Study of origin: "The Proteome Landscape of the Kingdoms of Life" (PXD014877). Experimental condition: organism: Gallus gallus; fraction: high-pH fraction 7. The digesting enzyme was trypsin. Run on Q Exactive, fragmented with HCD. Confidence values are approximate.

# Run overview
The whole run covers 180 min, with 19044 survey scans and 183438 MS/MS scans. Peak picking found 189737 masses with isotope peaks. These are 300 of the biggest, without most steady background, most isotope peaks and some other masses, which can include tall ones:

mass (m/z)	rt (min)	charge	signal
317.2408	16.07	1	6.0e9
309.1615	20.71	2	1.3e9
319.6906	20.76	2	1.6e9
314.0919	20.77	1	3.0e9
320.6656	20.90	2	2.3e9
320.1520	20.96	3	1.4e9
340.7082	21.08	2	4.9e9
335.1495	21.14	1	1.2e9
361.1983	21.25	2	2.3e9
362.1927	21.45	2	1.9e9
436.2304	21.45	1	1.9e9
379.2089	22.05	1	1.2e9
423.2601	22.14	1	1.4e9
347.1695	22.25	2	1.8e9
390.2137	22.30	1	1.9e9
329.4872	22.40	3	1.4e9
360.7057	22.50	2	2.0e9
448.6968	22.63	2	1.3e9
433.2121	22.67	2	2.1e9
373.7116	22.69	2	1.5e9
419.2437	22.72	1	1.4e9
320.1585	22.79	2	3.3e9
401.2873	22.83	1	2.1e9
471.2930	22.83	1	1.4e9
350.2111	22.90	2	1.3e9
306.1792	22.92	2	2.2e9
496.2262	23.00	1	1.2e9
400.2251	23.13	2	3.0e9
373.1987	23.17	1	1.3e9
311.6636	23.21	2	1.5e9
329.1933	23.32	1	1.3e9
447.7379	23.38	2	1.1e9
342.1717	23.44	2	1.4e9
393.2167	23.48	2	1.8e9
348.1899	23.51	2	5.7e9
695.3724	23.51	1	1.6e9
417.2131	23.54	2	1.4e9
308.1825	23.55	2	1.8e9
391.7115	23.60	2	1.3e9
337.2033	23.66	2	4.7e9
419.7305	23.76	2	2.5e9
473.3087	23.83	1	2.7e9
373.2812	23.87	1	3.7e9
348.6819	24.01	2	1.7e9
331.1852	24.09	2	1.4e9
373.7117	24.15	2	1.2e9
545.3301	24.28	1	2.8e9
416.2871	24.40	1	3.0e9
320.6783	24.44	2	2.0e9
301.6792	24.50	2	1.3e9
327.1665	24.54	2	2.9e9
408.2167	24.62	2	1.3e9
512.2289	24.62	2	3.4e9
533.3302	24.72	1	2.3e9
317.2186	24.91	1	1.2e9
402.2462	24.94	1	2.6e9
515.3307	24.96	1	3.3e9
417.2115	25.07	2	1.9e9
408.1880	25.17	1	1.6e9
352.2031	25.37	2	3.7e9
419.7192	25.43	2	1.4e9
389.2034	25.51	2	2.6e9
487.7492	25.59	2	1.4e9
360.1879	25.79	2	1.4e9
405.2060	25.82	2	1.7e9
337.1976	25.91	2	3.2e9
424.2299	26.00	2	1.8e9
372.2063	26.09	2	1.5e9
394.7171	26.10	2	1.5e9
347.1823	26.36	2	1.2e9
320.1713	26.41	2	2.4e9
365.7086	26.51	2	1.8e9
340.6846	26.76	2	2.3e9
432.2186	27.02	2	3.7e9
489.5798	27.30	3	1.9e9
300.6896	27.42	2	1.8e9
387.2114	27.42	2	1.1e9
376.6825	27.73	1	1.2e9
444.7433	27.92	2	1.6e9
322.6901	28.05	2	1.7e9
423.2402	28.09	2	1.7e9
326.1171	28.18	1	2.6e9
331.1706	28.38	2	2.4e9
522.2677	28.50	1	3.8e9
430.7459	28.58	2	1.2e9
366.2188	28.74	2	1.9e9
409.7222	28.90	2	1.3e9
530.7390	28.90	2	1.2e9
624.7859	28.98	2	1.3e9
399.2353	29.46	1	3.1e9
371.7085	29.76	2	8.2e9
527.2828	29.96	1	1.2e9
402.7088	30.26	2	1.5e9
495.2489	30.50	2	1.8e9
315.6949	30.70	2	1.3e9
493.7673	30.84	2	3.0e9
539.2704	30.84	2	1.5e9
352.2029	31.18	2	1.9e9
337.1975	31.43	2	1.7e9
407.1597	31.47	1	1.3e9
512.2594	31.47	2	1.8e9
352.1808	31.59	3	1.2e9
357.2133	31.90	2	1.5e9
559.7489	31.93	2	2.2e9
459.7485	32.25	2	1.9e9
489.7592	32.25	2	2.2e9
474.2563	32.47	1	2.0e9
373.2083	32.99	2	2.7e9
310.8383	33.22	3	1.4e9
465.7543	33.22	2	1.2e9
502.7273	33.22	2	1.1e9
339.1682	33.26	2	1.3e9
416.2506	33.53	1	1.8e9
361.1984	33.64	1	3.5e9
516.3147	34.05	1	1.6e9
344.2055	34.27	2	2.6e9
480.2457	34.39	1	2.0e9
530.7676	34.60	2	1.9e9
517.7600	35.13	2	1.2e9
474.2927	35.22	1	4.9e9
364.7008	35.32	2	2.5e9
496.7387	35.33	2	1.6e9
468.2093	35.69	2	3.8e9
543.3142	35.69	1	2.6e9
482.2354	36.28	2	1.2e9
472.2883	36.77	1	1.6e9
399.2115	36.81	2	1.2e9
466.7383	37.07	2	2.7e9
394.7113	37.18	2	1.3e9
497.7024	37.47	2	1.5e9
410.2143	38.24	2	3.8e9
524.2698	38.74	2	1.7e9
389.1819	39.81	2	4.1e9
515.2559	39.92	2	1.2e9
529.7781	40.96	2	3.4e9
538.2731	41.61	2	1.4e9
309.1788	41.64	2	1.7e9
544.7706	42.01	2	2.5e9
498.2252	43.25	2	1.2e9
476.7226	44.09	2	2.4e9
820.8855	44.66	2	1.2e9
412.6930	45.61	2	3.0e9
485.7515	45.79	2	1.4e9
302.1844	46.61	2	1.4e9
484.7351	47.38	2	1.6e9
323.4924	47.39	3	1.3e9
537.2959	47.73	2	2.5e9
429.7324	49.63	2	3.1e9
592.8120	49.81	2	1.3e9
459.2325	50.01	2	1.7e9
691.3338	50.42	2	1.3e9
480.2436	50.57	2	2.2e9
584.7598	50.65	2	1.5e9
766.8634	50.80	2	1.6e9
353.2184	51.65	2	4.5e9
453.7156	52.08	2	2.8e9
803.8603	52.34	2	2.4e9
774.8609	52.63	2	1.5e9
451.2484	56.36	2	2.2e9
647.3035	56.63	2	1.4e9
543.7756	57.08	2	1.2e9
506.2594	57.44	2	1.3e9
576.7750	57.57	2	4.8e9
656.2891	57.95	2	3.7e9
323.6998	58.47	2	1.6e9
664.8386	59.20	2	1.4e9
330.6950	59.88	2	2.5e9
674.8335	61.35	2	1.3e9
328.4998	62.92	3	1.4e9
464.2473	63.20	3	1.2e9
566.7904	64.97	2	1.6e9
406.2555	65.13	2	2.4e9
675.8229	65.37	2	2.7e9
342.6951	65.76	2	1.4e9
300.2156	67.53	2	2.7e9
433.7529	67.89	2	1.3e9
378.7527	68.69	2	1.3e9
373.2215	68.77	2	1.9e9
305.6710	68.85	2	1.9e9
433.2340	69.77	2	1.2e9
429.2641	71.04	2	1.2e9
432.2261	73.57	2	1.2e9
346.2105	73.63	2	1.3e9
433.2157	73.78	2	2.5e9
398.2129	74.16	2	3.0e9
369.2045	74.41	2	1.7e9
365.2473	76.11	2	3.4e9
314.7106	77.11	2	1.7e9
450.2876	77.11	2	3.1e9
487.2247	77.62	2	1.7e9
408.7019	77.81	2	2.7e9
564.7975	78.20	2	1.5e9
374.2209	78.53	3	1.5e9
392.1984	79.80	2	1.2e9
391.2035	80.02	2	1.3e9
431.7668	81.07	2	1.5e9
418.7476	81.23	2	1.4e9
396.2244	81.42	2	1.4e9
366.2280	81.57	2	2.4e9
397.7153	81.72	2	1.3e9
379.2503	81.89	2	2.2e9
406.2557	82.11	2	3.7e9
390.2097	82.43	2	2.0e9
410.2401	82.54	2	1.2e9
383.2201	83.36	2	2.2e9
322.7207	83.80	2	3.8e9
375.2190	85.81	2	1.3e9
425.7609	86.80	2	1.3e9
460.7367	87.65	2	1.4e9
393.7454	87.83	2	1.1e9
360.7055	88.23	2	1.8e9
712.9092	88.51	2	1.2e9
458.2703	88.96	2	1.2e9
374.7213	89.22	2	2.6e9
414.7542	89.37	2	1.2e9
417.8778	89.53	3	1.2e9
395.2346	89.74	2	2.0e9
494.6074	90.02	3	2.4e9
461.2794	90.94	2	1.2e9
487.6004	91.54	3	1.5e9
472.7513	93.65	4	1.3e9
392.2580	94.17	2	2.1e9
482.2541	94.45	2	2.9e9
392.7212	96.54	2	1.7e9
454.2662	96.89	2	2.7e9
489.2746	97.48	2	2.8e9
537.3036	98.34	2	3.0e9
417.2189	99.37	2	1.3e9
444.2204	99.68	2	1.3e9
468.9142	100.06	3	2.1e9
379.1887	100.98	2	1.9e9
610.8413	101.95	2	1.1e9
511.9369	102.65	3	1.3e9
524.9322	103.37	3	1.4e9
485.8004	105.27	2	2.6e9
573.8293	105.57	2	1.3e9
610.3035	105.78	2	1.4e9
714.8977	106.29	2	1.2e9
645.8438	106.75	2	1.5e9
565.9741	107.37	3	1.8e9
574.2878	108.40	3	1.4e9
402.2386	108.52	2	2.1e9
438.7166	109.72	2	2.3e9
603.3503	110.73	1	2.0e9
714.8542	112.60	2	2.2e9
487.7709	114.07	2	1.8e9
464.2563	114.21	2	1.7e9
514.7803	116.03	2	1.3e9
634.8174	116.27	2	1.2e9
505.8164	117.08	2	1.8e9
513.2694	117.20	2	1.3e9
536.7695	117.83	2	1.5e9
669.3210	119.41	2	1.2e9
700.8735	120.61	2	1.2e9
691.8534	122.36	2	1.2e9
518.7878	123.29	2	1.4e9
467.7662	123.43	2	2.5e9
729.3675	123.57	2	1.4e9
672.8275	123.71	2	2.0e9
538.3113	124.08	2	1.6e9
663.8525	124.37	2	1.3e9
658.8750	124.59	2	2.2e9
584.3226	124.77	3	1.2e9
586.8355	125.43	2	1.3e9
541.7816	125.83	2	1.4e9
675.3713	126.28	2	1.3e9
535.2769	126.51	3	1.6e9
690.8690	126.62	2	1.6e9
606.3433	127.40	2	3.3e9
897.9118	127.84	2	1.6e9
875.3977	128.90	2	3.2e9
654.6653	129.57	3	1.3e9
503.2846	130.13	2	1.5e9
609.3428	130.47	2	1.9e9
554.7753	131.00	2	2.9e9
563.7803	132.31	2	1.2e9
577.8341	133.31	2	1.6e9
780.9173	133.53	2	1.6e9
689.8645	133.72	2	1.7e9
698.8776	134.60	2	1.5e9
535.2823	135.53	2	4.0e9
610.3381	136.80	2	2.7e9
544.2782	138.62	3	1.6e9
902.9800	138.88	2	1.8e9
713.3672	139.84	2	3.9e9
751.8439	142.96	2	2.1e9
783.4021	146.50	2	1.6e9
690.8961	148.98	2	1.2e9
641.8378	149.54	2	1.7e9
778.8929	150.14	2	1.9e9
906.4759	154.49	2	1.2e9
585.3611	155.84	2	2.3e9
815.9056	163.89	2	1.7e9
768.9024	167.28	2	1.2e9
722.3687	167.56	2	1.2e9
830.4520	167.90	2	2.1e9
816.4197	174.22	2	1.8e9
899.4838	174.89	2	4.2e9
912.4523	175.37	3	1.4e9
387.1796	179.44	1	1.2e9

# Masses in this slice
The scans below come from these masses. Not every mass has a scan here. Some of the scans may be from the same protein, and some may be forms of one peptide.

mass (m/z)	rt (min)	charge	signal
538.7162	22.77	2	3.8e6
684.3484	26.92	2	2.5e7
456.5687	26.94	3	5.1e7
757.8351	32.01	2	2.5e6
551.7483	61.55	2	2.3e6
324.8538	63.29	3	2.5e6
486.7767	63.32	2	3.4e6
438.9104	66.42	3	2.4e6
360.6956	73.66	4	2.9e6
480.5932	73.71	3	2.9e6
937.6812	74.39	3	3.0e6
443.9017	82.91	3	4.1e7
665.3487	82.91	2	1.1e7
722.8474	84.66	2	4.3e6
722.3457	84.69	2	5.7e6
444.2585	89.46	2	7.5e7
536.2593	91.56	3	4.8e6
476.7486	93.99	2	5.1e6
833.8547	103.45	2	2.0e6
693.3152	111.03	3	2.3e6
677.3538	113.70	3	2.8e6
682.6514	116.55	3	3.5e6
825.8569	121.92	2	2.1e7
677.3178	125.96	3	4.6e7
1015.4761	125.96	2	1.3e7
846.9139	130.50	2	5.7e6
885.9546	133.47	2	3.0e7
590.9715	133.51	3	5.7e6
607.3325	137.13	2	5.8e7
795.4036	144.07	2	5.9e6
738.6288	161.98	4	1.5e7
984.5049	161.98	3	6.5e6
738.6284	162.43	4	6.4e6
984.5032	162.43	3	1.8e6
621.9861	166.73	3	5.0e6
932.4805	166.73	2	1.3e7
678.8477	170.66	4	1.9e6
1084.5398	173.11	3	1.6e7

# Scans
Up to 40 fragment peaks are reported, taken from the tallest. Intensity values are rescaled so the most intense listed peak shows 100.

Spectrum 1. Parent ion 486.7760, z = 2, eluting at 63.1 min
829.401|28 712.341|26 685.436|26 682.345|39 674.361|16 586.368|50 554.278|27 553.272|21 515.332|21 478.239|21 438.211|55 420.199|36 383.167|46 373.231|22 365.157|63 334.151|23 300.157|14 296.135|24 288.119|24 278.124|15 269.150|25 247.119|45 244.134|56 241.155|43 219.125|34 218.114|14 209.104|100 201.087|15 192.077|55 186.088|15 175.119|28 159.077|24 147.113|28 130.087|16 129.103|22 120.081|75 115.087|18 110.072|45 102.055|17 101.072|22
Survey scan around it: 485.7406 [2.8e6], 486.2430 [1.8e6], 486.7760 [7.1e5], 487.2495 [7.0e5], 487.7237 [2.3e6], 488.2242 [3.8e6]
Peaks accounted for: imm(Q) 101.072, imm(E) 102.055, b2 159.077, y1 175.119, b3 288.119, y4 515.332, y5 586.368, y6 685.436
ID: TGEVAVLQR
Confidence in the match: 0.90
Next best: -

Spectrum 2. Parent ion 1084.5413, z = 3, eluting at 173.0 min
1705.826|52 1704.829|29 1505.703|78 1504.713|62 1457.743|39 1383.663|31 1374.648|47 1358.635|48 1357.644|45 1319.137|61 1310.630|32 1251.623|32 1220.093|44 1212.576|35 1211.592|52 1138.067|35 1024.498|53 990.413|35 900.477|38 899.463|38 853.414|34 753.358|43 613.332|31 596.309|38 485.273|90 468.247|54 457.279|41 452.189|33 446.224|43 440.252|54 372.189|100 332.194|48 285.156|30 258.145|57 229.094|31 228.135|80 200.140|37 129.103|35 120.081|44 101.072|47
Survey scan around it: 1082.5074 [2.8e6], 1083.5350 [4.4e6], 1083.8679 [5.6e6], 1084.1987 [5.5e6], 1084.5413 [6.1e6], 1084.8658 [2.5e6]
Peaks accounted for: imm(Q) 101.072, imm(F) 120.081, y1-H2O 129.103, internal-LN-CO 200.140, internal-LN 228.135, b3 258.145, internal-GLN 285.156, y3 332.194, b4 372.189, a5 457.279, b5-NH3 468.247, b5 485.273, b6-NH3 596.309, b6 613.332, y13^2+ 753.358, y15^2+ 853.414, y8 899.463, y18^2+ 1024.498, y20^2+ 1138.067, y21^2+ 1211.592, y23-NH3^2+ 1310.630, y23^2+ 1319.137, y12 1358.635, y24-NH3^2+ 1374.648, y13 1505.703, y15 1705.826
ID: SGLNLQSQFNLENVTVFN(deam)TNEHESTLGQK isolated at M+2
Confidence in the match: 0.40
Next best: SGLNLQSQFNLENVTVFNTN(deam)EHESTLGQK isolated at M+2 (confidence 0.25); SGLNLQSQFNLEN(deam)VTVFNTNEHESTLGQK isolated at M+2 (confidence 0.15); SGLNLQSQFN(deam)LENVTVFNTNEHESTLGQK isolated at M+2 (confidence 0.05)

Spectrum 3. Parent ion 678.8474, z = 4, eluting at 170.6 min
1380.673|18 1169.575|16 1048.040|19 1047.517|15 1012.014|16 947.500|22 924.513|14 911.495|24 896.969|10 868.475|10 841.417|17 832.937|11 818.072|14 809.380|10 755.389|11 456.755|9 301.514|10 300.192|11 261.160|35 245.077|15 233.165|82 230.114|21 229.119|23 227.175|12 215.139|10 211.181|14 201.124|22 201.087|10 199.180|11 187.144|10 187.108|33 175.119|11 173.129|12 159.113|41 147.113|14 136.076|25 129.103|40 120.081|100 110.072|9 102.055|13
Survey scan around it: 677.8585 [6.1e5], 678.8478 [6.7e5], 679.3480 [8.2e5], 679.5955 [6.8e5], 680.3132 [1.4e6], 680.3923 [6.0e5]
Peaks accounted for: imm(E) 102.055, imm(F) 120.081, y1-H2O 129.103, y1 147.113, a2 233.165, b2 261.160, y14^2+ 832.937, y15^2+ 896.969, y16^2+ 947.500, y17^2+ 1012.014, y20^2+ 1169.575
ID: LFLDEAETQEITKDISMKNLNMK isolated at M+1
Confidence in the match: 0.90
Next best: -

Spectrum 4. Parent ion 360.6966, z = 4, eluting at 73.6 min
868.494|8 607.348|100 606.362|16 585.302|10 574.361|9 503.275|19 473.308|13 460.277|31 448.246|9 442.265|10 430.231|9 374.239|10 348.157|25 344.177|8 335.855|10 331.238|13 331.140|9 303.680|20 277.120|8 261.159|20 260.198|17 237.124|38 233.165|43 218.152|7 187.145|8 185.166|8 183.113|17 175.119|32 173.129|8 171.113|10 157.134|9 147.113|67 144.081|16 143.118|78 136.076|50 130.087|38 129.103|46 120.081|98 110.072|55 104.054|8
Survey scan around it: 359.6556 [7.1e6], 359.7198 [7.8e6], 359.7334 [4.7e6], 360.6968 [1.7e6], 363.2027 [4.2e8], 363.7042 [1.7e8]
Peaks accounted for: imm(H) 110.072, y1-H2O 129.103, y1-NH3 130.087, imm(Y) 136.076, a2 143.118, y1 147.113, b2 171.113, y2 218.152, y9^3+ 335.855, y4-H2O 430.231, y4 448.246, y9^2+ 503.275, y5 585.302, y8 868.494
ID: GLTYHGLLHETAK
Confidence in the match: 0.99
Next best: -

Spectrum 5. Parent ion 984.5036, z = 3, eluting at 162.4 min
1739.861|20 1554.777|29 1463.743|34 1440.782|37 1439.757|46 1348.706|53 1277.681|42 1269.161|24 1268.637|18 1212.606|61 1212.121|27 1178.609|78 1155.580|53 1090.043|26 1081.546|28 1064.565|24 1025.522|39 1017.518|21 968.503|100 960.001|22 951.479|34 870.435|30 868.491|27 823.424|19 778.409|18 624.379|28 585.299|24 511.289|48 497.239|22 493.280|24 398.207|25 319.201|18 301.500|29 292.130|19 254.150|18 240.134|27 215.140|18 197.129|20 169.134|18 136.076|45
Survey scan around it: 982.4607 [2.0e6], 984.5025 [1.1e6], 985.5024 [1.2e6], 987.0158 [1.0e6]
Peaks accounted for: imm(Y) 136.076, internal-PV-CO 169.134, internal-PV 197.129, internal-TL 215.140, b3-H2O 240.134, internal-PVG 254.150, y3 319.201, b5-H2O 398.207, internal-LLHE 493.280, internal-PVGQN(deam) 497.239, b6-H2O 511.289, y5 585.299, b7-H2O 624.379, y8 868.491, y16^2+ 870.435, y18-NH3^2+ 960.001, y18^2+ 968.503, y19^2+ 1025.522, y20-NH3^2+ 1081.546, y20^2+ 1090.043, y21^2+ 1155.580, y22^2+ 1212.121, b12 1212.606, y23^2+ 1268.637, y13 1439.757, y14 1554.777, y16 1739.861
ID: GTVGTLLMENPVGQN(deam)GLTYHGLLHETAK
Confidence in the match: 0.90
Next best: -

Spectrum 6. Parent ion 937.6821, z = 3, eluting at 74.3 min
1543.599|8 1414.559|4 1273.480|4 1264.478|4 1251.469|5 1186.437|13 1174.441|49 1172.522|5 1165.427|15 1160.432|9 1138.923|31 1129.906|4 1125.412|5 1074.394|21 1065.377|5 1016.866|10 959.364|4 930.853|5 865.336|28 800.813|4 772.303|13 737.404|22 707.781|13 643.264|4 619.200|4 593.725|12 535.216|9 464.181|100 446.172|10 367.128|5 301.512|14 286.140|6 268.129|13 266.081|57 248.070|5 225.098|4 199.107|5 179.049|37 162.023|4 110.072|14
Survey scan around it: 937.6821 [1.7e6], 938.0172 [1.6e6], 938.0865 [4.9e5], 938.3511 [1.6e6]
Peaks accounted for: imm(H) 110.072, y1 179.049, internal-PT 199.107, b2 225.098, y2-H2O 248.070, y2 266.081, internal-PTS-H2O 268.129, internal-PTS 286.140, y3 367.128, y4-H2O 446.172, y4 464.181, y5 535.216, b10^2+ 593.725, b11^2+ 643.264, b12^2+ 707.781, b13^2+ 772.303, b14^2+ 800.813, b15^2+ 865.336, b16^2+ 930.853, b17^2+ 959.364, b19-H2O^2+ 1065.377, b19^2+ 1074.394, b20-H2O^2+ 1129.906, b20^2+ 1138.923, b21-H2O^2+ 1165.427, b21^2+ 1174.441, b10 1186.437, b23-H2O^2+ 1264.478, b23^2+ 1273.480, b12 1414.559, b13 1543.599
ID: HSEERDEGMDVEEGEMGDDEAPTSC(cam)
Confidence in the match: 0.99
Next best: -

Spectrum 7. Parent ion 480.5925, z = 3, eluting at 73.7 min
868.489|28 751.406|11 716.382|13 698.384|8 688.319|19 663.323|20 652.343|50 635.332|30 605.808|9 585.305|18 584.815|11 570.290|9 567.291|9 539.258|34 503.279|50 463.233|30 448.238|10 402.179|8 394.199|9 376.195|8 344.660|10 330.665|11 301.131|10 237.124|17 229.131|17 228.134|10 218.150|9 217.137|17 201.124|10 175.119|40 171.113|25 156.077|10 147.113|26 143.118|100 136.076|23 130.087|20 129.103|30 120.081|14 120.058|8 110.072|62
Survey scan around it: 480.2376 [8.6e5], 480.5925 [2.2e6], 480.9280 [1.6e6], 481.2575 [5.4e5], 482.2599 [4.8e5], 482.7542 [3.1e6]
Same neutral mass as scan 4, at another charge and at about the same time. Shared peaks include scan 4's b2, y1, y2, y4, y5, y8 and y9^2+.
Peaks accounted for: imm(H) 110.072, y1-H2O 129.103, y1-NH3 130.087, imm(Y) 136.076, a2 143.118, y1 147.113, b2 171.113, y2-NH3 201.124, y2 218.150, internal-YH 301.131, internal-TYH 402.179, y4 448.238, y9^2+ 503.279, y5-H2O 567.291, y10^2+ 584.815, y5 585.305, y11^2+ 635.332, y6 698.384, y8 868.489
ID: GLTYHGLLHETAK
Confidence in the match: 0.99
Next best: -

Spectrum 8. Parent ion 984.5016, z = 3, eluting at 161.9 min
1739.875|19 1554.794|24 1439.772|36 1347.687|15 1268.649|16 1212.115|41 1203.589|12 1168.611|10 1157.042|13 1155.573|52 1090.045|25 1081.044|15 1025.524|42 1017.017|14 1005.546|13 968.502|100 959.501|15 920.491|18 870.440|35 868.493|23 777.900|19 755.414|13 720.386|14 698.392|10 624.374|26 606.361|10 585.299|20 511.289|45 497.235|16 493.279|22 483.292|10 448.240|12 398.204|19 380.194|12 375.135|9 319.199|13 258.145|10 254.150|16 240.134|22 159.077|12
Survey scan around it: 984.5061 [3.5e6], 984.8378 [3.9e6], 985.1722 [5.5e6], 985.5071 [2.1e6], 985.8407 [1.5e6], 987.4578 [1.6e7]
Same precursor as scan 5. Recurring here: scan 5's y16, y16^2+, y18^2+, y19^2+, y20^2+, y21^2+, y22^2+ and y23^2+.
Peaks accounted for: b2 159.077, b3-H2O 240.134, internal-PVG 254.150, b3 258.145, y3 319.199, internal-MEN 375.135, internal-LHE 380.194, b5-H2O 398.204, y4 448.240, internal-LLHE 493.279, internal-PVGQN(deam) 497.235, b6-H2O 511.289, y5 585.299, b7-H2O 624.374, y6 698.392, y13^2+ 720.386, b8-H2O 755.414, y14^2+ 777.900, y8 868.493, y16^2+ 870.440, y18-H2O^2+ 959.501, y18^2+ 968.502, y9 1005.546, y19-NH3^2+ 1017.017, y19^2+ 1025.524, y20-H2O^2+ 1081.044, y20^2+ 1090.045, y21^2+ 1155.573, y10 1168.611, y22-NH3^2+ 1203.589, y22^2+ 1212.115, y23^2+ 1268.649, y25^2+ 1347.687, y13 1439.772, y14 1554.794, y16 1739.875
ID: GTVGTLLMENPVGQN(deam)GLTYHGLLHETAK
Confidence in the match: 0.99
Next best: -

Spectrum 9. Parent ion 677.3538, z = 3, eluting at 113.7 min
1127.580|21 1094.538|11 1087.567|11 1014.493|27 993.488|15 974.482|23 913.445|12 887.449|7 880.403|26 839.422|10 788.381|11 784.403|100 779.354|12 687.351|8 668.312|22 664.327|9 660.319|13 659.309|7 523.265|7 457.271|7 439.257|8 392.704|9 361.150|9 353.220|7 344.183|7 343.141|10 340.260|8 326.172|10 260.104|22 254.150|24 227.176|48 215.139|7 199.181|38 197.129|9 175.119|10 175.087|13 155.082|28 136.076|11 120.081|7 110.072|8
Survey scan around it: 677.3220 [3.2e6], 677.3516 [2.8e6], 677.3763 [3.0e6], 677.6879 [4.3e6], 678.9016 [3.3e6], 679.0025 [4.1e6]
Peaks accounted for: imm(H) 110.072, imm(Y) 136.076, b2 155.082, y1 175.119, b3 254.150, b4 353.220, y4 523.265, y5 660.319, y6 788.381, y14^2+ 839.422, y7 887.449, y8 974.482, y9 1087.567
ID: PGVVYEGQLISVQHYGQR
Confidence in the match: 0.99
Next best: -

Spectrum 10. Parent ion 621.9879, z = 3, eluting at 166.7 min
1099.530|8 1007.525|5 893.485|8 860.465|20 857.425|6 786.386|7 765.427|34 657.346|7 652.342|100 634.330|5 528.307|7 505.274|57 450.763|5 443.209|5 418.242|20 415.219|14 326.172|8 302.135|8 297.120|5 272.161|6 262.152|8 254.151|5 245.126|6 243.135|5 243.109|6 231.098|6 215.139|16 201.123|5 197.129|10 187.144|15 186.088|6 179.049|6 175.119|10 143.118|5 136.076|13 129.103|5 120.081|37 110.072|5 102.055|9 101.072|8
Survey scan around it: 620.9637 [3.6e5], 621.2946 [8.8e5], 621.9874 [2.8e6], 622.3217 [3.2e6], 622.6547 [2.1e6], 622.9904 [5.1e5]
Peaks accounted for: imm(Q) 101.072, imm(E) 102.055, imm(F) 120.081, y1 175.119, internal-AN 186.088, a2 187.144, b2-H2O 197.129, b2 215.139, internal-TE 231.098, internal-NQ 243.109, internal-LE 243.135, y2-NH3 245.126, y2 262.152, internal-TEA 302.135, b3-H2O 326.172, b4 415.219, y4 418.242, y5 505.274, b5 528.307, y6-H2O 634.330, y6 652.342, b6 657.346, y7 765.427, b7 786.386, b8 857.425, y8 893.485, y9 1007.525, b10 1099.530
ID: LTEALEEANQLFSGVSR
Confidence in the match: 0.99
Next best: -

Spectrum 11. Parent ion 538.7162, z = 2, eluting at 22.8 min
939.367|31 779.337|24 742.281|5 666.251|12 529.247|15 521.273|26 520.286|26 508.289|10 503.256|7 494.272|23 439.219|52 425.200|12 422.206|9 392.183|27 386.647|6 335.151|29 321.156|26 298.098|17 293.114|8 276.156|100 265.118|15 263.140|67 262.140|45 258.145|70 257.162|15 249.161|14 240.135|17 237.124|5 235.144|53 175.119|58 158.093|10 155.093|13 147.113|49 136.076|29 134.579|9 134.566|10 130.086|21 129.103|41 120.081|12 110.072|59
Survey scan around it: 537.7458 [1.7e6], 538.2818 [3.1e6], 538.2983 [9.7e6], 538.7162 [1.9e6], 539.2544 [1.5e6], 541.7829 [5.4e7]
Peaks accounted for: imm(H) 110.072, y1-NH3 158.093, y1 175.119, b2 298.098, y2 335.151, y5 666.251, b6 742.281, y6 779.337, y7 939.367
ID: HC(cam)ISEDC(cam)R
Confidence in the match: 0.99
Next best: -

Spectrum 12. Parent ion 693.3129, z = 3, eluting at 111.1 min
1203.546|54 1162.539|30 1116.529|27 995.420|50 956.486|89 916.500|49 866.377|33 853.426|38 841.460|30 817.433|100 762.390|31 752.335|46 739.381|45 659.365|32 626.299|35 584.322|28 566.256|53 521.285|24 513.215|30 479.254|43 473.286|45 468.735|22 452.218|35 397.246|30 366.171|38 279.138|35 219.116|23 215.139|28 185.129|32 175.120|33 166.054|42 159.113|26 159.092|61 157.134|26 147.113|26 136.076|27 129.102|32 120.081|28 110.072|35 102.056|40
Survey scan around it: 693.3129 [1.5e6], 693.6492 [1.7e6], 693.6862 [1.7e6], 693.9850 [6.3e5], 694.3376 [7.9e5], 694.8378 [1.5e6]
Peaks accounted for: imm(E) 102.056, imm(H) 110.072, y1-H2O 129.102, y1 147.113, imm(W) 159.092, a2 219.116, y3 452.218, b8-H2O^2+ 468.735, b4 513.215, y4 566.256, b5 626.299, b6 739.381, y5 752.335, b7 853.426, y6 866.377, y7 995.420
ID: M(ox)VEHILNTEENWNSW(diox)K
Confidence in the match: 0.85
Next best: something else (confidence 0.15)

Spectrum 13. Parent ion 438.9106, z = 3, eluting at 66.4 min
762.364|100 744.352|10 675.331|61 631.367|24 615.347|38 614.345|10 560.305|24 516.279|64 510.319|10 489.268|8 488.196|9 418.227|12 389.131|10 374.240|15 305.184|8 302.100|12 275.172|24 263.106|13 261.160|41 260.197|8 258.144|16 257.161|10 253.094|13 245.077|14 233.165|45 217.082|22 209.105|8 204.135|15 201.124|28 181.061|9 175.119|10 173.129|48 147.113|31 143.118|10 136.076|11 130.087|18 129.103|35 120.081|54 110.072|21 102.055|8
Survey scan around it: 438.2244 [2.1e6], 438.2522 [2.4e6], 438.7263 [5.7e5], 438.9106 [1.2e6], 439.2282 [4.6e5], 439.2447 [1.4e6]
Peaks accounted for: imm(E) 102.055, imm(F) 120.081, y1-H2O 129.103, y1-NH3 130.087, y1 147.113, y2 204.135, b4 510.319
ID: K(cam)RPAPEDFLGK
Confidence in the match: 0.35
Next best: IMVGIWGPSGIGK (confidence 0.10); something else (confidence 0.55)

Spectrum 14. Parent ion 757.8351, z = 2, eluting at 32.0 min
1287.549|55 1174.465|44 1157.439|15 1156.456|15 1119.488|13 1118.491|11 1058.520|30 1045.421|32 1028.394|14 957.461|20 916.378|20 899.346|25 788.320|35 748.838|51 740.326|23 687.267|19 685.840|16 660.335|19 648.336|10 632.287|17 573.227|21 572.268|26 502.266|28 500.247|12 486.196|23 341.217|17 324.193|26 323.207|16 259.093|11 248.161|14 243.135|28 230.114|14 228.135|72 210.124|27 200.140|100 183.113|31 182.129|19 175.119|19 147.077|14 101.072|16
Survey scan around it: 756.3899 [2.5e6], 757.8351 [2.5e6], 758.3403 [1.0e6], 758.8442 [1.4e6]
Peaks accounted for: a1 101.072, y1 147.077, a2 200.140, b2-H2O 210.124, b2 228.135, internal-QT 230.114, internal-IE 243.135, internal-EE 259.093, b3-H2O 323.207, b3-NH3 324.193, b3 341.217, y4 486.196, y5 573.227, b11-H2O^2+ 632.287, y6 687.267, prec-H2O^2+ 748.838, y7 788.320, y8-NH3 899.346, y8 916.378, y9-NH3 1028.394, y9 1045.421, y10-H2O 1156.456, y10-NH3 1157.439, y10 1174.465, y11 1287.549
ID: QVIEEQTNSHDSQ
Confidence in the match: 0.90
Next best: -

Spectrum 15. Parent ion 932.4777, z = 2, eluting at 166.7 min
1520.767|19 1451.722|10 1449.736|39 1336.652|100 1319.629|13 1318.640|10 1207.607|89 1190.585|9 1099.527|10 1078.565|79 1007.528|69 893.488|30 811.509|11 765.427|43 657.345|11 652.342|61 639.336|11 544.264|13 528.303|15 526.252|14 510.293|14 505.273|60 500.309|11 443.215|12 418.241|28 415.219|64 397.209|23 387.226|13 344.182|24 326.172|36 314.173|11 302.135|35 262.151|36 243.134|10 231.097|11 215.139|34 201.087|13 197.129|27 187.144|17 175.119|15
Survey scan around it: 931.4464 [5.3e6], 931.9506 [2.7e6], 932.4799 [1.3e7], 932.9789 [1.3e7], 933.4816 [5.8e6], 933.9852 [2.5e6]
The same neutral mass as scan 10, at another charge and at about the same time. Shared peaks include scan 10's y1, y2, y4, y5, y6, y7, y8 and y9.
Peaks accounted for: y1 175.119, a2 187.144, b2-H2O 197.129, internal-EA 201.087, b2 215.139, internal-TE 231.097, internal-LE 243.134, y2 262.151, internal-TEA 302.135, internal-EAL 314.173, b3-H2O 326.172, b3 344.182, a4 387.226, b4-H2O 397.209, b4 415.219, y4 418.241, internal-EALE 443.215, a5 500.309, y5 505.273, b5-H2O 510.293, b5 528.303, b6-H2O 639.336, y6 652.342, b6 657.345, y7 765.427, y8 893.488, y9 1007.528, y10 1078.565, b10 1099.527, y11-NH3 1190.585, y11 1207.607, y12-H2O 1318.640, y12-NH3 1319.629, y12 1336.652, y13 1449.736, y14 1520.767
ID: LTEALEEANQLFSGVSR
Confidence in the match: 0.99
Next best: -

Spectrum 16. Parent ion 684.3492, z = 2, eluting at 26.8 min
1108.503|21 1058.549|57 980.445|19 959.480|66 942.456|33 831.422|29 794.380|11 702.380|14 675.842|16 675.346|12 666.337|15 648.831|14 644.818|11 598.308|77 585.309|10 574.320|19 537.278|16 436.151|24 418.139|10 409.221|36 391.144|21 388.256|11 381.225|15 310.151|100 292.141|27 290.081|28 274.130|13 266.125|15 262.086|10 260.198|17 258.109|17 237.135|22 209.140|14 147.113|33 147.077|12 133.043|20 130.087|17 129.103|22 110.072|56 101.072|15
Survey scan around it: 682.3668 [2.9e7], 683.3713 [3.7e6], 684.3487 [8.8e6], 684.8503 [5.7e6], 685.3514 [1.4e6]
Peaks accounted for: imm(Q) 101.072, imm(H) 110.072, y1-H2O 129.103, y1-NH3 130.087, y1 147.113, internal-HV-CO 209.140, internal-HV 237.135, internal-QE 258.109, y2 260.198, b3-H2O 292.141, b3 310.151, a4 381.225, y3 388.256, b4 409.221, b5 537.278, y5 574.320, y10^2+ 598.308, y11^2+ 648.831, prec-H2O^2+ 675.346, prec-NH3^2+ 675.842, y6 702.380, b7 794.380, y7 831.422, y8-NH3 942.456, y8 959.480, b9 980.445, y9 1058.549, b10 1108.503
ID: ATHVQEQGEQIK
Confidence in the match: 0.99
Next best: -

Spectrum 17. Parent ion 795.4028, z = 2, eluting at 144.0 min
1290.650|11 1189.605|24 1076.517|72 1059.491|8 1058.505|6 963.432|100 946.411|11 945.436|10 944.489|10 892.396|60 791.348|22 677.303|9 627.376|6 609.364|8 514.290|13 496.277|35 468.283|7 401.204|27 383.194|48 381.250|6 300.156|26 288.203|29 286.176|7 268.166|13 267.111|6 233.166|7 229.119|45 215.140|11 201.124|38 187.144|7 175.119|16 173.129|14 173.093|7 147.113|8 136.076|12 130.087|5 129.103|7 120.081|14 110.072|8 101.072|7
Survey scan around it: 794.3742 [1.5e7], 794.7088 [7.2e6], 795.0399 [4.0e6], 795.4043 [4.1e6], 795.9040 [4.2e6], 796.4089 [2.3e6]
Peaks accounted for: internal-AT 173.093, y1 175.119, internal-TL-CO 187.144, a2 201.124, internal-TL 215.140, b2 229.119, internal-LAT-H2O 268.166, internal-LAT 286.176, y2 288.203, b3 300.156, b4-H2O 383.194, b4 401.204, b5-H2O 496.277, b5 514.290, b6-H2O 609.364, b6 627.376, y5 677.303, y6 791.348, y7 892.396, y8-NH3 946.411, y8 963.432, y9-H2O 1058.505, y9-NH3 1059.491, y9 1076.517, y10 1189.605, y11 1290.650
ID: DLATLLATNNC(cam)DIR
Confidence in the match: 0.99
Next best: -

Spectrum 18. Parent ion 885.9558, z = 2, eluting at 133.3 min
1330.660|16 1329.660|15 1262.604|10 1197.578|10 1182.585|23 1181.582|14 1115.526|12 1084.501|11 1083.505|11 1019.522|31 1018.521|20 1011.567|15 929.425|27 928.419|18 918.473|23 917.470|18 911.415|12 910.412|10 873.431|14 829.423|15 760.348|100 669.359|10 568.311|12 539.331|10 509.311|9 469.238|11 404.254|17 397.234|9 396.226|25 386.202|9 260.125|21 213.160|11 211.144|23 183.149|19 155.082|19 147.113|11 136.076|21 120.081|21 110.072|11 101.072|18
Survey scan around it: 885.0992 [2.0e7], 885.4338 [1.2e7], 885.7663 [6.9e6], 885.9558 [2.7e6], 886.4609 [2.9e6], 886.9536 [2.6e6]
Peaks accounted for: imm(Q) 101.072, imm(F) 120.081, y1 147.113, a2 183.149, b2 211.144, internal-QIPG 396.226, b5 509.311, y7 760.348, y8 873.431, b9 1011.567, y10 1115.526, y11 1262.604
ID: PLLNAFNQIPGSENEK
Confidence in the match: 0.90
Next best: -

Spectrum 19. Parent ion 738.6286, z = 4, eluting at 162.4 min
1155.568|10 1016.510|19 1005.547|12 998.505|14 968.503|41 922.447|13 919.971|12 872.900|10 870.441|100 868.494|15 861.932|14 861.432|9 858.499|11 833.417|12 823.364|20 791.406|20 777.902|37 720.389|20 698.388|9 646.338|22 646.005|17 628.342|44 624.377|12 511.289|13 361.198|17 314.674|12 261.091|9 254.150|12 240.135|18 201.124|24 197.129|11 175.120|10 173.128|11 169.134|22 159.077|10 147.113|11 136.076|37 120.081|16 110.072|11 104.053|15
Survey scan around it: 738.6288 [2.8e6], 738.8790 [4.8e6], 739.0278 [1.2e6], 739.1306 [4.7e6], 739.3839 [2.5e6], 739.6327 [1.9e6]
Same neutral mass as scan 8, in a different charge state and at about the same time. Shared peaks include scan 8's y6, y8, y9, y13^2+, y14^2+, y16^2+, y18^2+ and y21^2+.
Peaks accounted for: imm(M) 104.053, imm(H) 110.072, imm(Y) 136.076, y1 147.113, b2 159.077, internal-PV-CO 169.134, internal-PV 197.129, y2-NH3 201.124, b3-H2O 240.135, internal-PVG 254.150, internal-ME 261.091, b6-H2O 511.289, b7-H2O 624.377, y18^3+ 646.005, y18^3+ iso1 646.338, y6 698.388, y13^2+ 720.389, y14^2+ 777.902, y15-NH3^2+ 833.417, y16-H2O^2+ 861.432, y16-NH3^2+ 861.932, y8 868.494, y16^2+ 870.441, y17^2+ 919.971, y18^2+ 968.503, b10-H2O 998.505, y9 1005.547, b10 1016.510, y21^2+ 1155.568
ID: GTVGTLLMENPVGQN(deam)GLTYHGLLHETAK
Confidence in the match: 0.90
Next best: -

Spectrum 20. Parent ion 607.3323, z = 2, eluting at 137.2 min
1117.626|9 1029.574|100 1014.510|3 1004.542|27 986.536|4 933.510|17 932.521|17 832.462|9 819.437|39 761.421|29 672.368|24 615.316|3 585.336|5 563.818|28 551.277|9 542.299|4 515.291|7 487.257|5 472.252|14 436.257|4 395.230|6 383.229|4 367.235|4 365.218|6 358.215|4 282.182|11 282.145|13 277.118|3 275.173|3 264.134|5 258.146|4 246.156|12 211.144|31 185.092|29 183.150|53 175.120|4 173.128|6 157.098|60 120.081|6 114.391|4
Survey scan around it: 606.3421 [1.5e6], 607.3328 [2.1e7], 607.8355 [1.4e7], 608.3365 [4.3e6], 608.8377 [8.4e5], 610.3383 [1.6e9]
Peaks accounted for: imm(F) 120.081, a2 157.098, y1 175.120, internal-PL-CO 183.150, b2 185.092, internal-PL 211.144, y2 246.156, b3-H2O 264.134, b3 282.145, internal-PLF 358.215, a4 367.235, b4 395.230, y4 472.252, y9^2+ 515.291, b5 542.299, y10^2+ 563.818, y5 585.336, y6 672.368, y7 819.437, y8 932.521, y9 1029.574
ID: SPPLFSLPEAR
Confidence in the match: 0.99
Next best: -

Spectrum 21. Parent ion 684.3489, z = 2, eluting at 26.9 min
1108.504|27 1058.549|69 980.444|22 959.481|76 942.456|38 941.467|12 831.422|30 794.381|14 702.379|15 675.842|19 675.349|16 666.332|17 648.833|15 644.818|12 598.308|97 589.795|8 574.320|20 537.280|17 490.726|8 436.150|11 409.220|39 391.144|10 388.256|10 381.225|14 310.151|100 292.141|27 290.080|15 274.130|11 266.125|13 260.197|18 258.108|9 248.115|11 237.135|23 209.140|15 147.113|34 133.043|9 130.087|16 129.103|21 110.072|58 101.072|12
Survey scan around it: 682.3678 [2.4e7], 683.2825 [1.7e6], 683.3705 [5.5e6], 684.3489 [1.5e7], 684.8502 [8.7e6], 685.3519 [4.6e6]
Same precursor as scan 16 and at about the same time. Shared peaks include scan 16's y3, y5, y6, y7, y8, y9, y10^2+ and y11^2+.
Peaks accounted for: imm(Q) 101.072, imm(H) 110.072, y1-H2O 129.103, y1-NH3 130.087, y1 147.113, internal-HV-CO 209.140, internal-HV 237.135, internal-QE 258.108, y2 260.197, b3-H2O 292.141, b3 310.151, a4 381.225, y3 388.256, b4 409.220, b9^2+ 490.726, b5 537.280, y5 574.320, y10-NH3^2+ 589.795, y10^2+ 598.308, y11^2+ 648.833, prec-H2O^2+ 675.349, prec-NH3^2+ 675.842, y6 702.379, b7 794.381, y7 831.422, y8-H2O 941.467, y8-NH3 942.456, y8 959.481, b9 980.444, y9 1058.549, b10 1108.504
ID: ATHVQEQGEQIK
Confidence in the match: 0.99
Next best: -

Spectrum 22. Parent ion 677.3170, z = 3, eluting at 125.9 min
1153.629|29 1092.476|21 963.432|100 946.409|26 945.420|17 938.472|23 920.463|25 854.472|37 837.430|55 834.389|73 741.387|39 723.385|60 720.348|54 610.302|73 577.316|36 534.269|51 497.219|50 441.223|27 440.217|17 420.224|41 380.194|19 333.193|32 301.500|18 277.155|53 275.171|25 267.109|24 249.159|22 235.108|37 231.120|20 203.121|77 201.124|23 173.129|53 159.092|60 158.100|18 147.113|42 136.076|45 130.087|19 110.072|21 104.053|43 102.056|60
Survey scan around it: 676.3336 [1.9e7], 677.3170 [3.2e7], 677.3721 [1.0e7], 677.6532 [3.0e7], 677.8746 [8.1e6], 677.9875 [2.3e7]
Peaks accounted for: imm(E) 102.056, imm(M) 104.053, imm(H) 110.072, y1-NH3 130.087, y1 147.113, imm(W) 159.092, a2 203.121, b2 231.120, internal-EH 267.109, y2 333.193, internal-EHI 380.194, y3 420.224, b4 497.219, y4 534.269, b5 610.302, y5 720.348, b6 723.385, y6 834.389, b7 837.430, b8-H2O 920.463, b8 938.472, y7-H2O 945.420, y7-NH3 946.409, y7 963.432, y8 1092.476
ID: MVEHILNTEENWNSWK
Confidence in the match: 0.99
Next best: -

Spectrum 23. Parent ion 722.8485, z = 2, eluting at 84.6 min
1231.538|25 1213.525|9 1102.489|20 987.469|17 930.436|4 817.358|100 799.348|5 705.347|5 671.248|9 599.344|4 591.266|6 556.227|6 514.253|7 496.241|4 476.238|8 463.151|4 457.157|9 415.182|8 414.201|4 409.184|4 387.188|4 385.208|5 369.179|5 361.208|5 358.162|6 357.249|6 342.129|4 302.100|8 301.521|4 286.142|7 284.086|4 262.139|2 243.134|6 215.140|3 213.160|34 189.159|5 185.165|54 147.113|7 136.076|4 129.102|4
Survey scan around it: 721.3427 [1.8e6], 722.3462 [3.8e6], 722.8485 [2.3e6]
Peaks accounted for: y1-H2O 129.102, y1 147.113, a2 185.165, b2 213.160, internal-LE-CO 215.140, internal-LE 243.134, y2 262.139, internal-EDG-H2O 284.086, internal-DGL 286.142, internal-EDG 302.100, internal-PED 342.129, internal-LED 358.162, y3 361.208, y7^2+ 409.184, internal-LEDG 415.182, internal-PEDD 457.157, y4 476.238, b5-H2O 496.241, b5 514.253, internal-PEDDV 556.227, y5 591.266, internal-PEDDVD 671.248, y7-H2O 799.348, y7 817.358, y8 930.436, y9 987.469, y10 1102.489, y11-H2O 1213.525, y11 1231.538
ID: VLEDGLPEDDVDK isolated at M+1
Confidence in the match: 0.99
Next best: -

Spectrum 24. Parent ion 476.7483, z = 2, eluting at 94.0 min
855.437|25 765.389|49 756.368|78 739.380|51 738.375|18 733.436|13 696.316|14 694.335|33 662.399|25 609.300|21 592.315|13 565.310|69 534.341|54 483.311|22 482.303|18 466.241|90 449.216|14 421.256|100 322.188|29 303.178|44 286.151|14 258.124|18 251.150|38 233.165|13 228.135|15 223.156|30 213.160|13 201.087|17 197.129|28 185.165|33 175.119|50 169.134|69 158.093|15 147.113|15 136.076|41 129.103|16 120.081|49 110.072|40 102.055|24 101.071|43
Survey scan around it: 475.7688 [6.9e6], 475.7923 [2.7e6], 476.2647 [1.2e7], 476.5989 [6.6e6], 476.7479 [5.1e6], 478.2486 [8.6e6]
Peaks accounted for: imm(E) 102.055, imm(F) 120.081, y1-NH3 158.093, a2 169.134, y1 175.119, b2 197.129, y2 322.188, y5 609.300, y6 756.368, y7 855.437
ID: PVFSEAFR
Confidence in the match: 0.99
Next best: -

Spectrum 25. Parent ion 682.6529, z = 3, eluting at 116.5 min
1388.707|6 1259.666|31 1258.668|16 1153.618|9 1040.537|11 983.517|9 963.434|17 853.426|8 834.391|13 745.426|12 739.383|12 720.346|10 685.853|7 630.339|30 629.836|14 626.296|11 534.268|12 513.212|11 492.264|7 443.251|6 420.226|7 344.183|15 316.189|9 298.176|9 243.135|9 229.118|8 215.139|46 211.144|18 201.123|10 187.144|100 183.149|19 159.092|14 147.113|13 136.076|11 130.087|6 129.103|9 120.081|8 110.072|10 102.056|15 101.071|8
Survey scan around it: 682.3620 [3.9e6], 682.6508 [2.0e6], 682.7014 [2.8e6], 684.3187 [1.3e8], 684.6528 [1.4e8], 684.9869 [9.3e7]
Compared with scan 22, this peptide measures about 16.01 Da heavier. The peaks in common include scan 22's y1, y3, y4, y5, y6 and y7. Moved by the same mass: scan 22's b5 to 626.296, b6 to 739.383, b7 to 853.426.
Peaks accounted for: imm(E) 102.056, imm(H) 110.072, y1-H2O 129.103, y1-NH3 130.087, y1 147.113, imm(W) 159.092, y3 420.226, b4 513.212, y4 534.268, b5 626.296, y5 720.346, b6 739.383, y6 834.391, b7 853.426, y7 963.434
ID: M(ox)VEHILNTEENWNSWK
Confidence in the match: 0.99
Next best: -

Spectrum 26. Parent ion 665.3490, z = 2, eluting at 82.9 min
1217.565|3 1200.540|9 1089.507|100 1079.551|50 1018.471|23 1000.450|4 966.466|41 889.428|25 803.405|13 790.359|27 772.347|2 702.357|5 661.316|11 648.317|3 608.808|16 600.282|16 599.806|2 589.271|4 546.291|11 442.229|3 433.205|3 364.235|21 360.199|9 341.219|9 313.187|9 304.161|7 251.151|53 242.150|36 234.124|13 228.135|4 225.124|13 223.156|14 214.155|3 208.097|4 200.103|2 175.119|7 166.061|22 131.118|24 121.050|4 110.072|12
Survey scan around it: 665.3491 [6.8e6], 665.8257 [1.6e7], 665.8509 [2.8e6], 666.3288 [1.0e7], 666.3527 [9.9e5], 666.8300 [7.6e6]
Peaks accounted for: imm(H) 110.072, y1 175.119, a2 223.156, internal-LN 228.135, b2 251.151, y3 360.199, b3 364.235, y5 589.271, y10-H2O^2+ 599.806, y10^2+ 608.808, y6 702.357, y7 803.405, y8 966.466, y9 1079.551
ID: IHLYTLNDNAR
Confidence in the match: 0.99
Next best: -

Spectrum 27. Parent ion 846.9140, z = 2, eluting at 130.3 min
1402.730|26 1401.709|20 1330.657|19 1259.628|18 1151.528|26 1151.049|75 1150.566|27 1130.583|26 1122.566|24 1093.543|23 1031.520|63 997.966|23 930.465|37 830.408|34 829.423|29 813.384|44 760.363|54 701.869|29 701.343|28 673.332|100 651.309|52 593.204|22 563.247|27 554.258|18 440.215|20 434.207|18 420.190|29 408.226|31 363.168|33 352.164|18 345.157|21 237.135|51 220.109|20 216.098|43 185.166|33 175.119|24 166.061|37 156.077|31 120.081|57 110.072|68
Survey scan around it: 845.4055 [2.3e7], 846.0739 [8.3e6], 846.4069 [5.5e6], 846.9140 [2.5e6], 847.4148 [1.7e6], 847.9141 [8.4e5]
Peaks accounted for: imm(H) 110.072, imm(F) 120.081, y1 156.077, b2 216.098, b3-H2O 345.157, b3 363.168, y3 420.190, b4 434.207, b5 563.247, y6 673.332, y7 760.363, y9 930.465, y10 1031.520, y11 1130.583, y12 1259.628, y13 1330.657
ID: NTFAEVTGLSPGVTYH
Confidence in the match: 0.99
Next best: -

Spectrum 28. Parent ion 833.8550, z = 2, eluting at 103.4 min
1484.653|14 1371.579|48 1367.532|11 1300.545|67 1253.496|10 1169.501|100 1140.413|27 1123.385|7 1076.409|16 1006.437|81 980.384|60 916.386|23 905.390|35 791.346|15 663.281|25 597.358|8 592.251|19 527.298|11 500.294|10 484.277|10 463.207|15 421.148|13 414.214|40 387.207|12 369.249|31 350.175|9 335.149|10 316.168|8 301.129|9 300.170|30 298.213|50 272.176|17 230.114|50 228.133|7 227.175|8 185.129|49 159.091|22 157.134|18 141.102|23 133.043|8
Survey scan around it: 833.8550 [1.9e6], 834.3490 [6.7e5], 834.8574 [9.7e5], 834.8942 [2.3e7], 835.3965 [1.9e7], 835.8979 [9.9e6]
Peaks accounted for: imm(C(cam)) 133.043, imm(W) 159.091, a2 272.176, b2 300.170, b3 414.214, b4 527.298, y8-CH4SO 916.386, y8 980.384, y9-CH4SO 1076.409, y9-NH3 1123.385, y9 1140.413, y10 1253.496, y11 1367.532
ID: LWNLC(cam)PDNM(ox)EAC(cam)K
Confidence in the match: 0.90
Next best: -

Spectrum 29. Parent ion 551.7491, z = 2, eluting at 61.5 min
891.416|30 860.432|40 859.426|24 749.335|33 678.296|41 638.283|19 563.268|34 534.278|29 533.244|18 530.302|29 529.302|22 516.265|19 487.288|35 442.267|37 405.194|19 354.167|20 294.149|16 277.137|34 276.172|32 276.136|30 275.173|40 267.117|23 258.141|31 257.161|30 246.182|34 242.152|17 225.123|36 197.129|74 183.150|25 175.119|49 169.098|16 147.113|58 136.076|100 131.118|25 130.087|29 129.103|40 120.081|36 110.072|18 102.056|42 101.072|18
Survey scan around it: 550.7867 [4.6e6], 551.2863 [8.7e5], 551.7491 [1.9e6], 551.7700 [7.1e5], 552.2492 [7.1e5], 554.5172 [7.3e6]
Peaks accounted for: imm(Q) 101.072, imm(E) 102.056, y1-H2O 129.103, y1-NH3 130.087, y1 147.113, a2 197.129, b2 225.123, y2 246.182, b3 354.167, y5 563.268, y6 678.296, y7 749.335
ID: (pyro)-QIEADSDDVK
Confidence in the match: 0.99
Next best: -

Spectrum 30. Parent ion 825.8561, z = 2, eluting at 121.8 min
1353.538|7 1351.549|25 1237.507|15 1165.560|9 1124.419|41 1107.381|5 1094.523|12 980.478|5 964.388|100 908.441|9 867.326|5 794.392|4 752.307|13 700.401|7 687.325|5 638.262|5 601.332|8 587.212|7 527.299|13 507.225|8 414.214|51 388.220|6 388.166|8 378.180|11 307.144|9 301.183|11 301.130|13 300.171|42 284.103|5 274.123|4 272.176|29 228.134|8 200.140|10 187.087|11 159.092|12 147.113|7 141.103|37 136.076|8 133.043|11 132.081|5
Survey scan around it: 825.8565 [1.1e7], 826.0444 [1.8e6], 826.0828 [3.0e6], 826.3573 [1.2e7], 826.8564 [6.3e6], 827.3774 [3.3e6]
Against scan 28, the neutral mass is about 16.00 Da lighter. Recurring here: scan 28's b2, b3 and b4. Moved by the same mass: scan 28's y8 to 964.388, y9 to 1124.419, y10 to 1237.507, y11 to 1351.549.
Peaks accounted for: imm(C(cam)) 133.043, y1 147.113, imm(W) 159.092, internal-NL-CO 200.140, internal-NL 228.134, a2 272.176, internal-LC(cam) 274.123, b2 300.171, internal-WN 301.130, y2 307.144, y3 378.180, internal-NLC(cam) 388.166, b3 414.214, y4 507.225, b4 527.299, internal-PDNME 587.212, y5 638.262, b5 687.325, y6 752.307, y7 867.326, y8 964.388, y9-NH3 1107.381, y9 1124.419, y10 1237.507, y11 1351.549
ID: LWNLC(cam)PDNMEAC(cam)K
Confidence in the match: 0.99
Next best: -

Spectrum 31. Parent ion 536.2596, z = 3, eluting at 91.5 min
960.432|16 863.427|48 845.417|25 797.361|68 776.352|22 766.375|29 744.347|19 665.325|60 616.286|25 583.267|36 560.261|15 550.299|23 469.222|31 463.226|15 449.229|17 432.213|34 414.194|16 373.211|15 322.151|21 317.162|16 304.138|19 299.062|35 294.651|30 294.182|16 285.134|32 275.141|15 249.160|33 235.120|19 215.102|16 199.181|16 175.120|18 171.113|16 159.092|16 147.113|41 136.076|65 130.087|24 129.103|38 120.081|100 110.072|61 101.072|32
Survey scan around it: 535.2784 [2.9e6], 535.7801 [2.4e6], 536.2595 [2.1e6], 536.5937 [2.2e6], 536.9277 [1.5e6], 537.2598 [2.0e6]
Peaks accounted for: imm(Q) 101.072, imm(H) 110.072, imm(F) 120.081, y1-H2O 129.103, y1-NH3 130.087, y1 147.113, internal-PH 235.120, internal-HF 285.134, y2 294.182, b3-H2O 304.138, b3 322.151, y7^2+ 432.213, b4 469.222, y4 550.299, internal-HFFQ 560.261, b5 616.286, y5 665.325, b6 744.347, y6 766.375, y7-H2O 845.417, y7 863.427
ID: SPHFFQPTN(deam)QQFK
Confidence in the match: 0.95
Next best: -

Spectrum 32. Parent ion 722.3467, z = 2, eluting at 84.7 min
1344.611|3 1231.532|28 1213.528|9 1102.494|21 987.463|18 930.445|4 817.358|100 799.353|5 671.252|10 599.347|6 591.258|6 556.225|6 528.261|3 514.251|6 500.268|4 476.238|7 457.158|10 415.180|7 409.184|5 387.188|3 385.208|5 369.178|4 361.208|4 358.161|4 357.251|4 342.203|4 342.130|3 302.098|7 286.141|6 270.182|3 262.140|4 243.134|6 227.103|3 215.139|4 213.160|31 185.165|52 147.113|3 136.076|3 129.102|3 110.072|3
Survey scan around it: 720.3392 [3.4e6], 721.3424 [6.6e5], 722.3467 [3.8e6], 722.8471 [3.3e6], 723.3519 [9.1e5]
Peaks accounted for: y1-H2O 129.102, y1 147.113, a2 185.165, b2 213.160, internal-LE-CO 215.139, internal-PE 227.103, internal-LE 243.134, y2 262.140, internal-DGL 286.141, internal-EDG 302.098, internal-PED 342.130, b3 342.203, internal-LED 358.161, y3 361.208, y7^2+ 409.184, internal-LEDG 415.180, internal-PEDD 457.158, y4 476.238, b5 514.251, internal-PEDDV 556.225, y5 591.258, internal-PEDDVD 671.252, y7-H2O 799.353, y7 817.358, y8 930.445, y9 987.463, y10 1102.494, y11-H2O 1213.528, y11 1231.532, y12 1344.611
ID: VLEDGLPEDDVDK
Confidence in the match: 0.99
Next best: -

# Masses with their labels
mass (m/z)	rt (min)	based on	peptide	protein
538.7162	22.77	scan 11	HC(cam)ISEDC(cam)R	OARD1
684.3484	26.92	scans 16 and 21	ATHVQEQGEQIK	OARD1
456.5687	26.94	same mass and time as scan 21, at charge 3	ATHVQEQGEQIK	OARD1
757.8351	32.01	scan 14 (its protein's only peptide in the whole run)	QVIEEQTNSHDSQ	MAPKAPK5 (rests on one peptide)
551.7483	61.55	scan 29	(pyro)-QIEADSDDVK	THOC1
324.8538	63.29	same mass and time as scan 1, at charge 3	TGEVAVLQR	OARD1
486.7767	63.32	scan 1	TGEVAVLQR	OARD1
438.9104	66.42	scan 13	K(cam)RPAPEDFLGK (only a guess)	THOC1, if the peptide is right
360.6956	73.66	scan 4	GLTYHGLLHETAK	IARS
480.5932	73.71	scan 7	GLTYHGLLHETAK	IARS
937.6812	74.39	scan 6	HSEERDEGMDVEEGEMGDDEAPTSC(cam)	THOC1
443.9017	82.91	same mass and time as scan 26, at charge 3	IHLYTLNDNAR	FN1
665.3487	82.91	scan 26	IHLYTLNDNAR	FN1
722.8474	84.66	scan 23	VLEDGLPEDDVDK isolated at M+1	ATAD5
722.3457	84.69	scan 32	VLEDGLPEDDVDK	ATAD5
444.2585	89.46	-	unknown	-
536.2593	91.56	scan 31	SPHFFQPTN(deam)QQFK	THOC1
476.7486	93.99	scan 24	PVFSEAFR	ATAD5
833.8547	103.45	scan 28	LWNLC(cam)PDNM(ox)EAC(cam)K	THOC1
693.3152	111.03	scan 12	M(ox)VEHILNTEENWNSW(diox)K	THOC1
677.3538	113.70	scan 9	PGVVYEGQLISVQHYGQR	FN1
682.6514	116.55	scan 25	M(ox)VEHILNTEENWNSWK	THOC1
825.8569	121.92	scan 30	LWNLC(cam)PDNMEAC(cam)K	THOC1
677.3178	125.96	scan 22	MVEHILNTEENWNSWK	THOC1
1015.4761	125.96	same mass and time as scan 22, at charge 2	MVEHILNTEENWNSWK	THOC1
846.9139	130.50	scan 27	NTFAEVTGLSPGVTYH	FN1
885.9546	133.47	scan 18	PLLNAFNQIPGSENEK	THOC1
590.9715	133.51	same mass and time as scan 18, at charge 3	PLLNAFNQIPGSENEK	THOC1
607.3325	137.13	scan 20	SPPLFSLPEAR	THOC1
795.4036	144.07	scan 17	DLATLLATNNC(cam)DIR	ATAD5
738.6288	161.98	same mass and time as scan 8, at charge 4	GTVGTLLMENPVGQN(deam)GLTYHGLLHETAK	IARS
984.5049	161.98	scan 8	GTVGTLLMENPVGQN(deam)GLTYHGLLHETAK	IARS
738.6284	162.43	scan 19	GTVGTLLMENPVGQN(deam)GLTYHGLLHETAK	IARS
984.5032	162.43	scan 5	GTVGTLLMENPVGQN(deam)GLTYHGLLHETAK	IARS
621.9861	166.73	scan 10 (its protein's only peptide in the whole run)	LTEALEEANQLFSGVSR	NSMCE4A (rests on one peptide)
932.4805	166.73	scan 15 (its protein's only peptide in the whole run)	LTEALEEANQLFSGVSR	NSMCE4A (rests on one peptide)
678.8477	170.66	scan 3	LFLDEAETQEITKDISMKNLNMK isolated at M+1	IARS
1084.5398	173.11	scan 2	SGLNLQSQFNLENVTVFN(deam)TNEHESTLGQK isolated at M+2 (uncertain)	THOC1

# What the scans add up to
- Scans 1, 11, 16 and 21: 3 peptides of ADP-ribose glycohydrolase OARD1 (OARD1, A0A8V1ACI6). These scans cover residues 43-54, 71-78 and 104-112 of its 191 residues.
- Scans 2, 6, 12, 18, 20, 22, 25, 28, 29, 30 and 31: 8 peptides of THO complex subunit 1 (THOC1, A0A1L1RME0). These scans cover residues 2-12, 30-45, 171-224, 375-390, 447-459, 510-522 and 608-617 of its 664 residues. Scan 13 may belong here too.
- Scans 3, 4, 5, 7, 8 and 19: 3 peptides of Isoleucine--tRNA ligase, cytoplasmic (IARS, A0A8V1AAK5). These scans cover residues 1208-1235 and 1246-1268 of its 1281 residues.
- Scans 9, 26 and 27: 3 peptides of Fibronectin (FN1, P07589, Bos taurus). These scans cover residues 674-691, 960-975 and 1973-1983 of its 2478 residues.
- Scans 17, 23, 24 and 32: 3 peptides of ATPase family, AAA domain containing 5 (ATAD5, A0A8V1ADY7). These scans cover residues 461-473, 890-897 and 1368-1381 of its 1825 residues.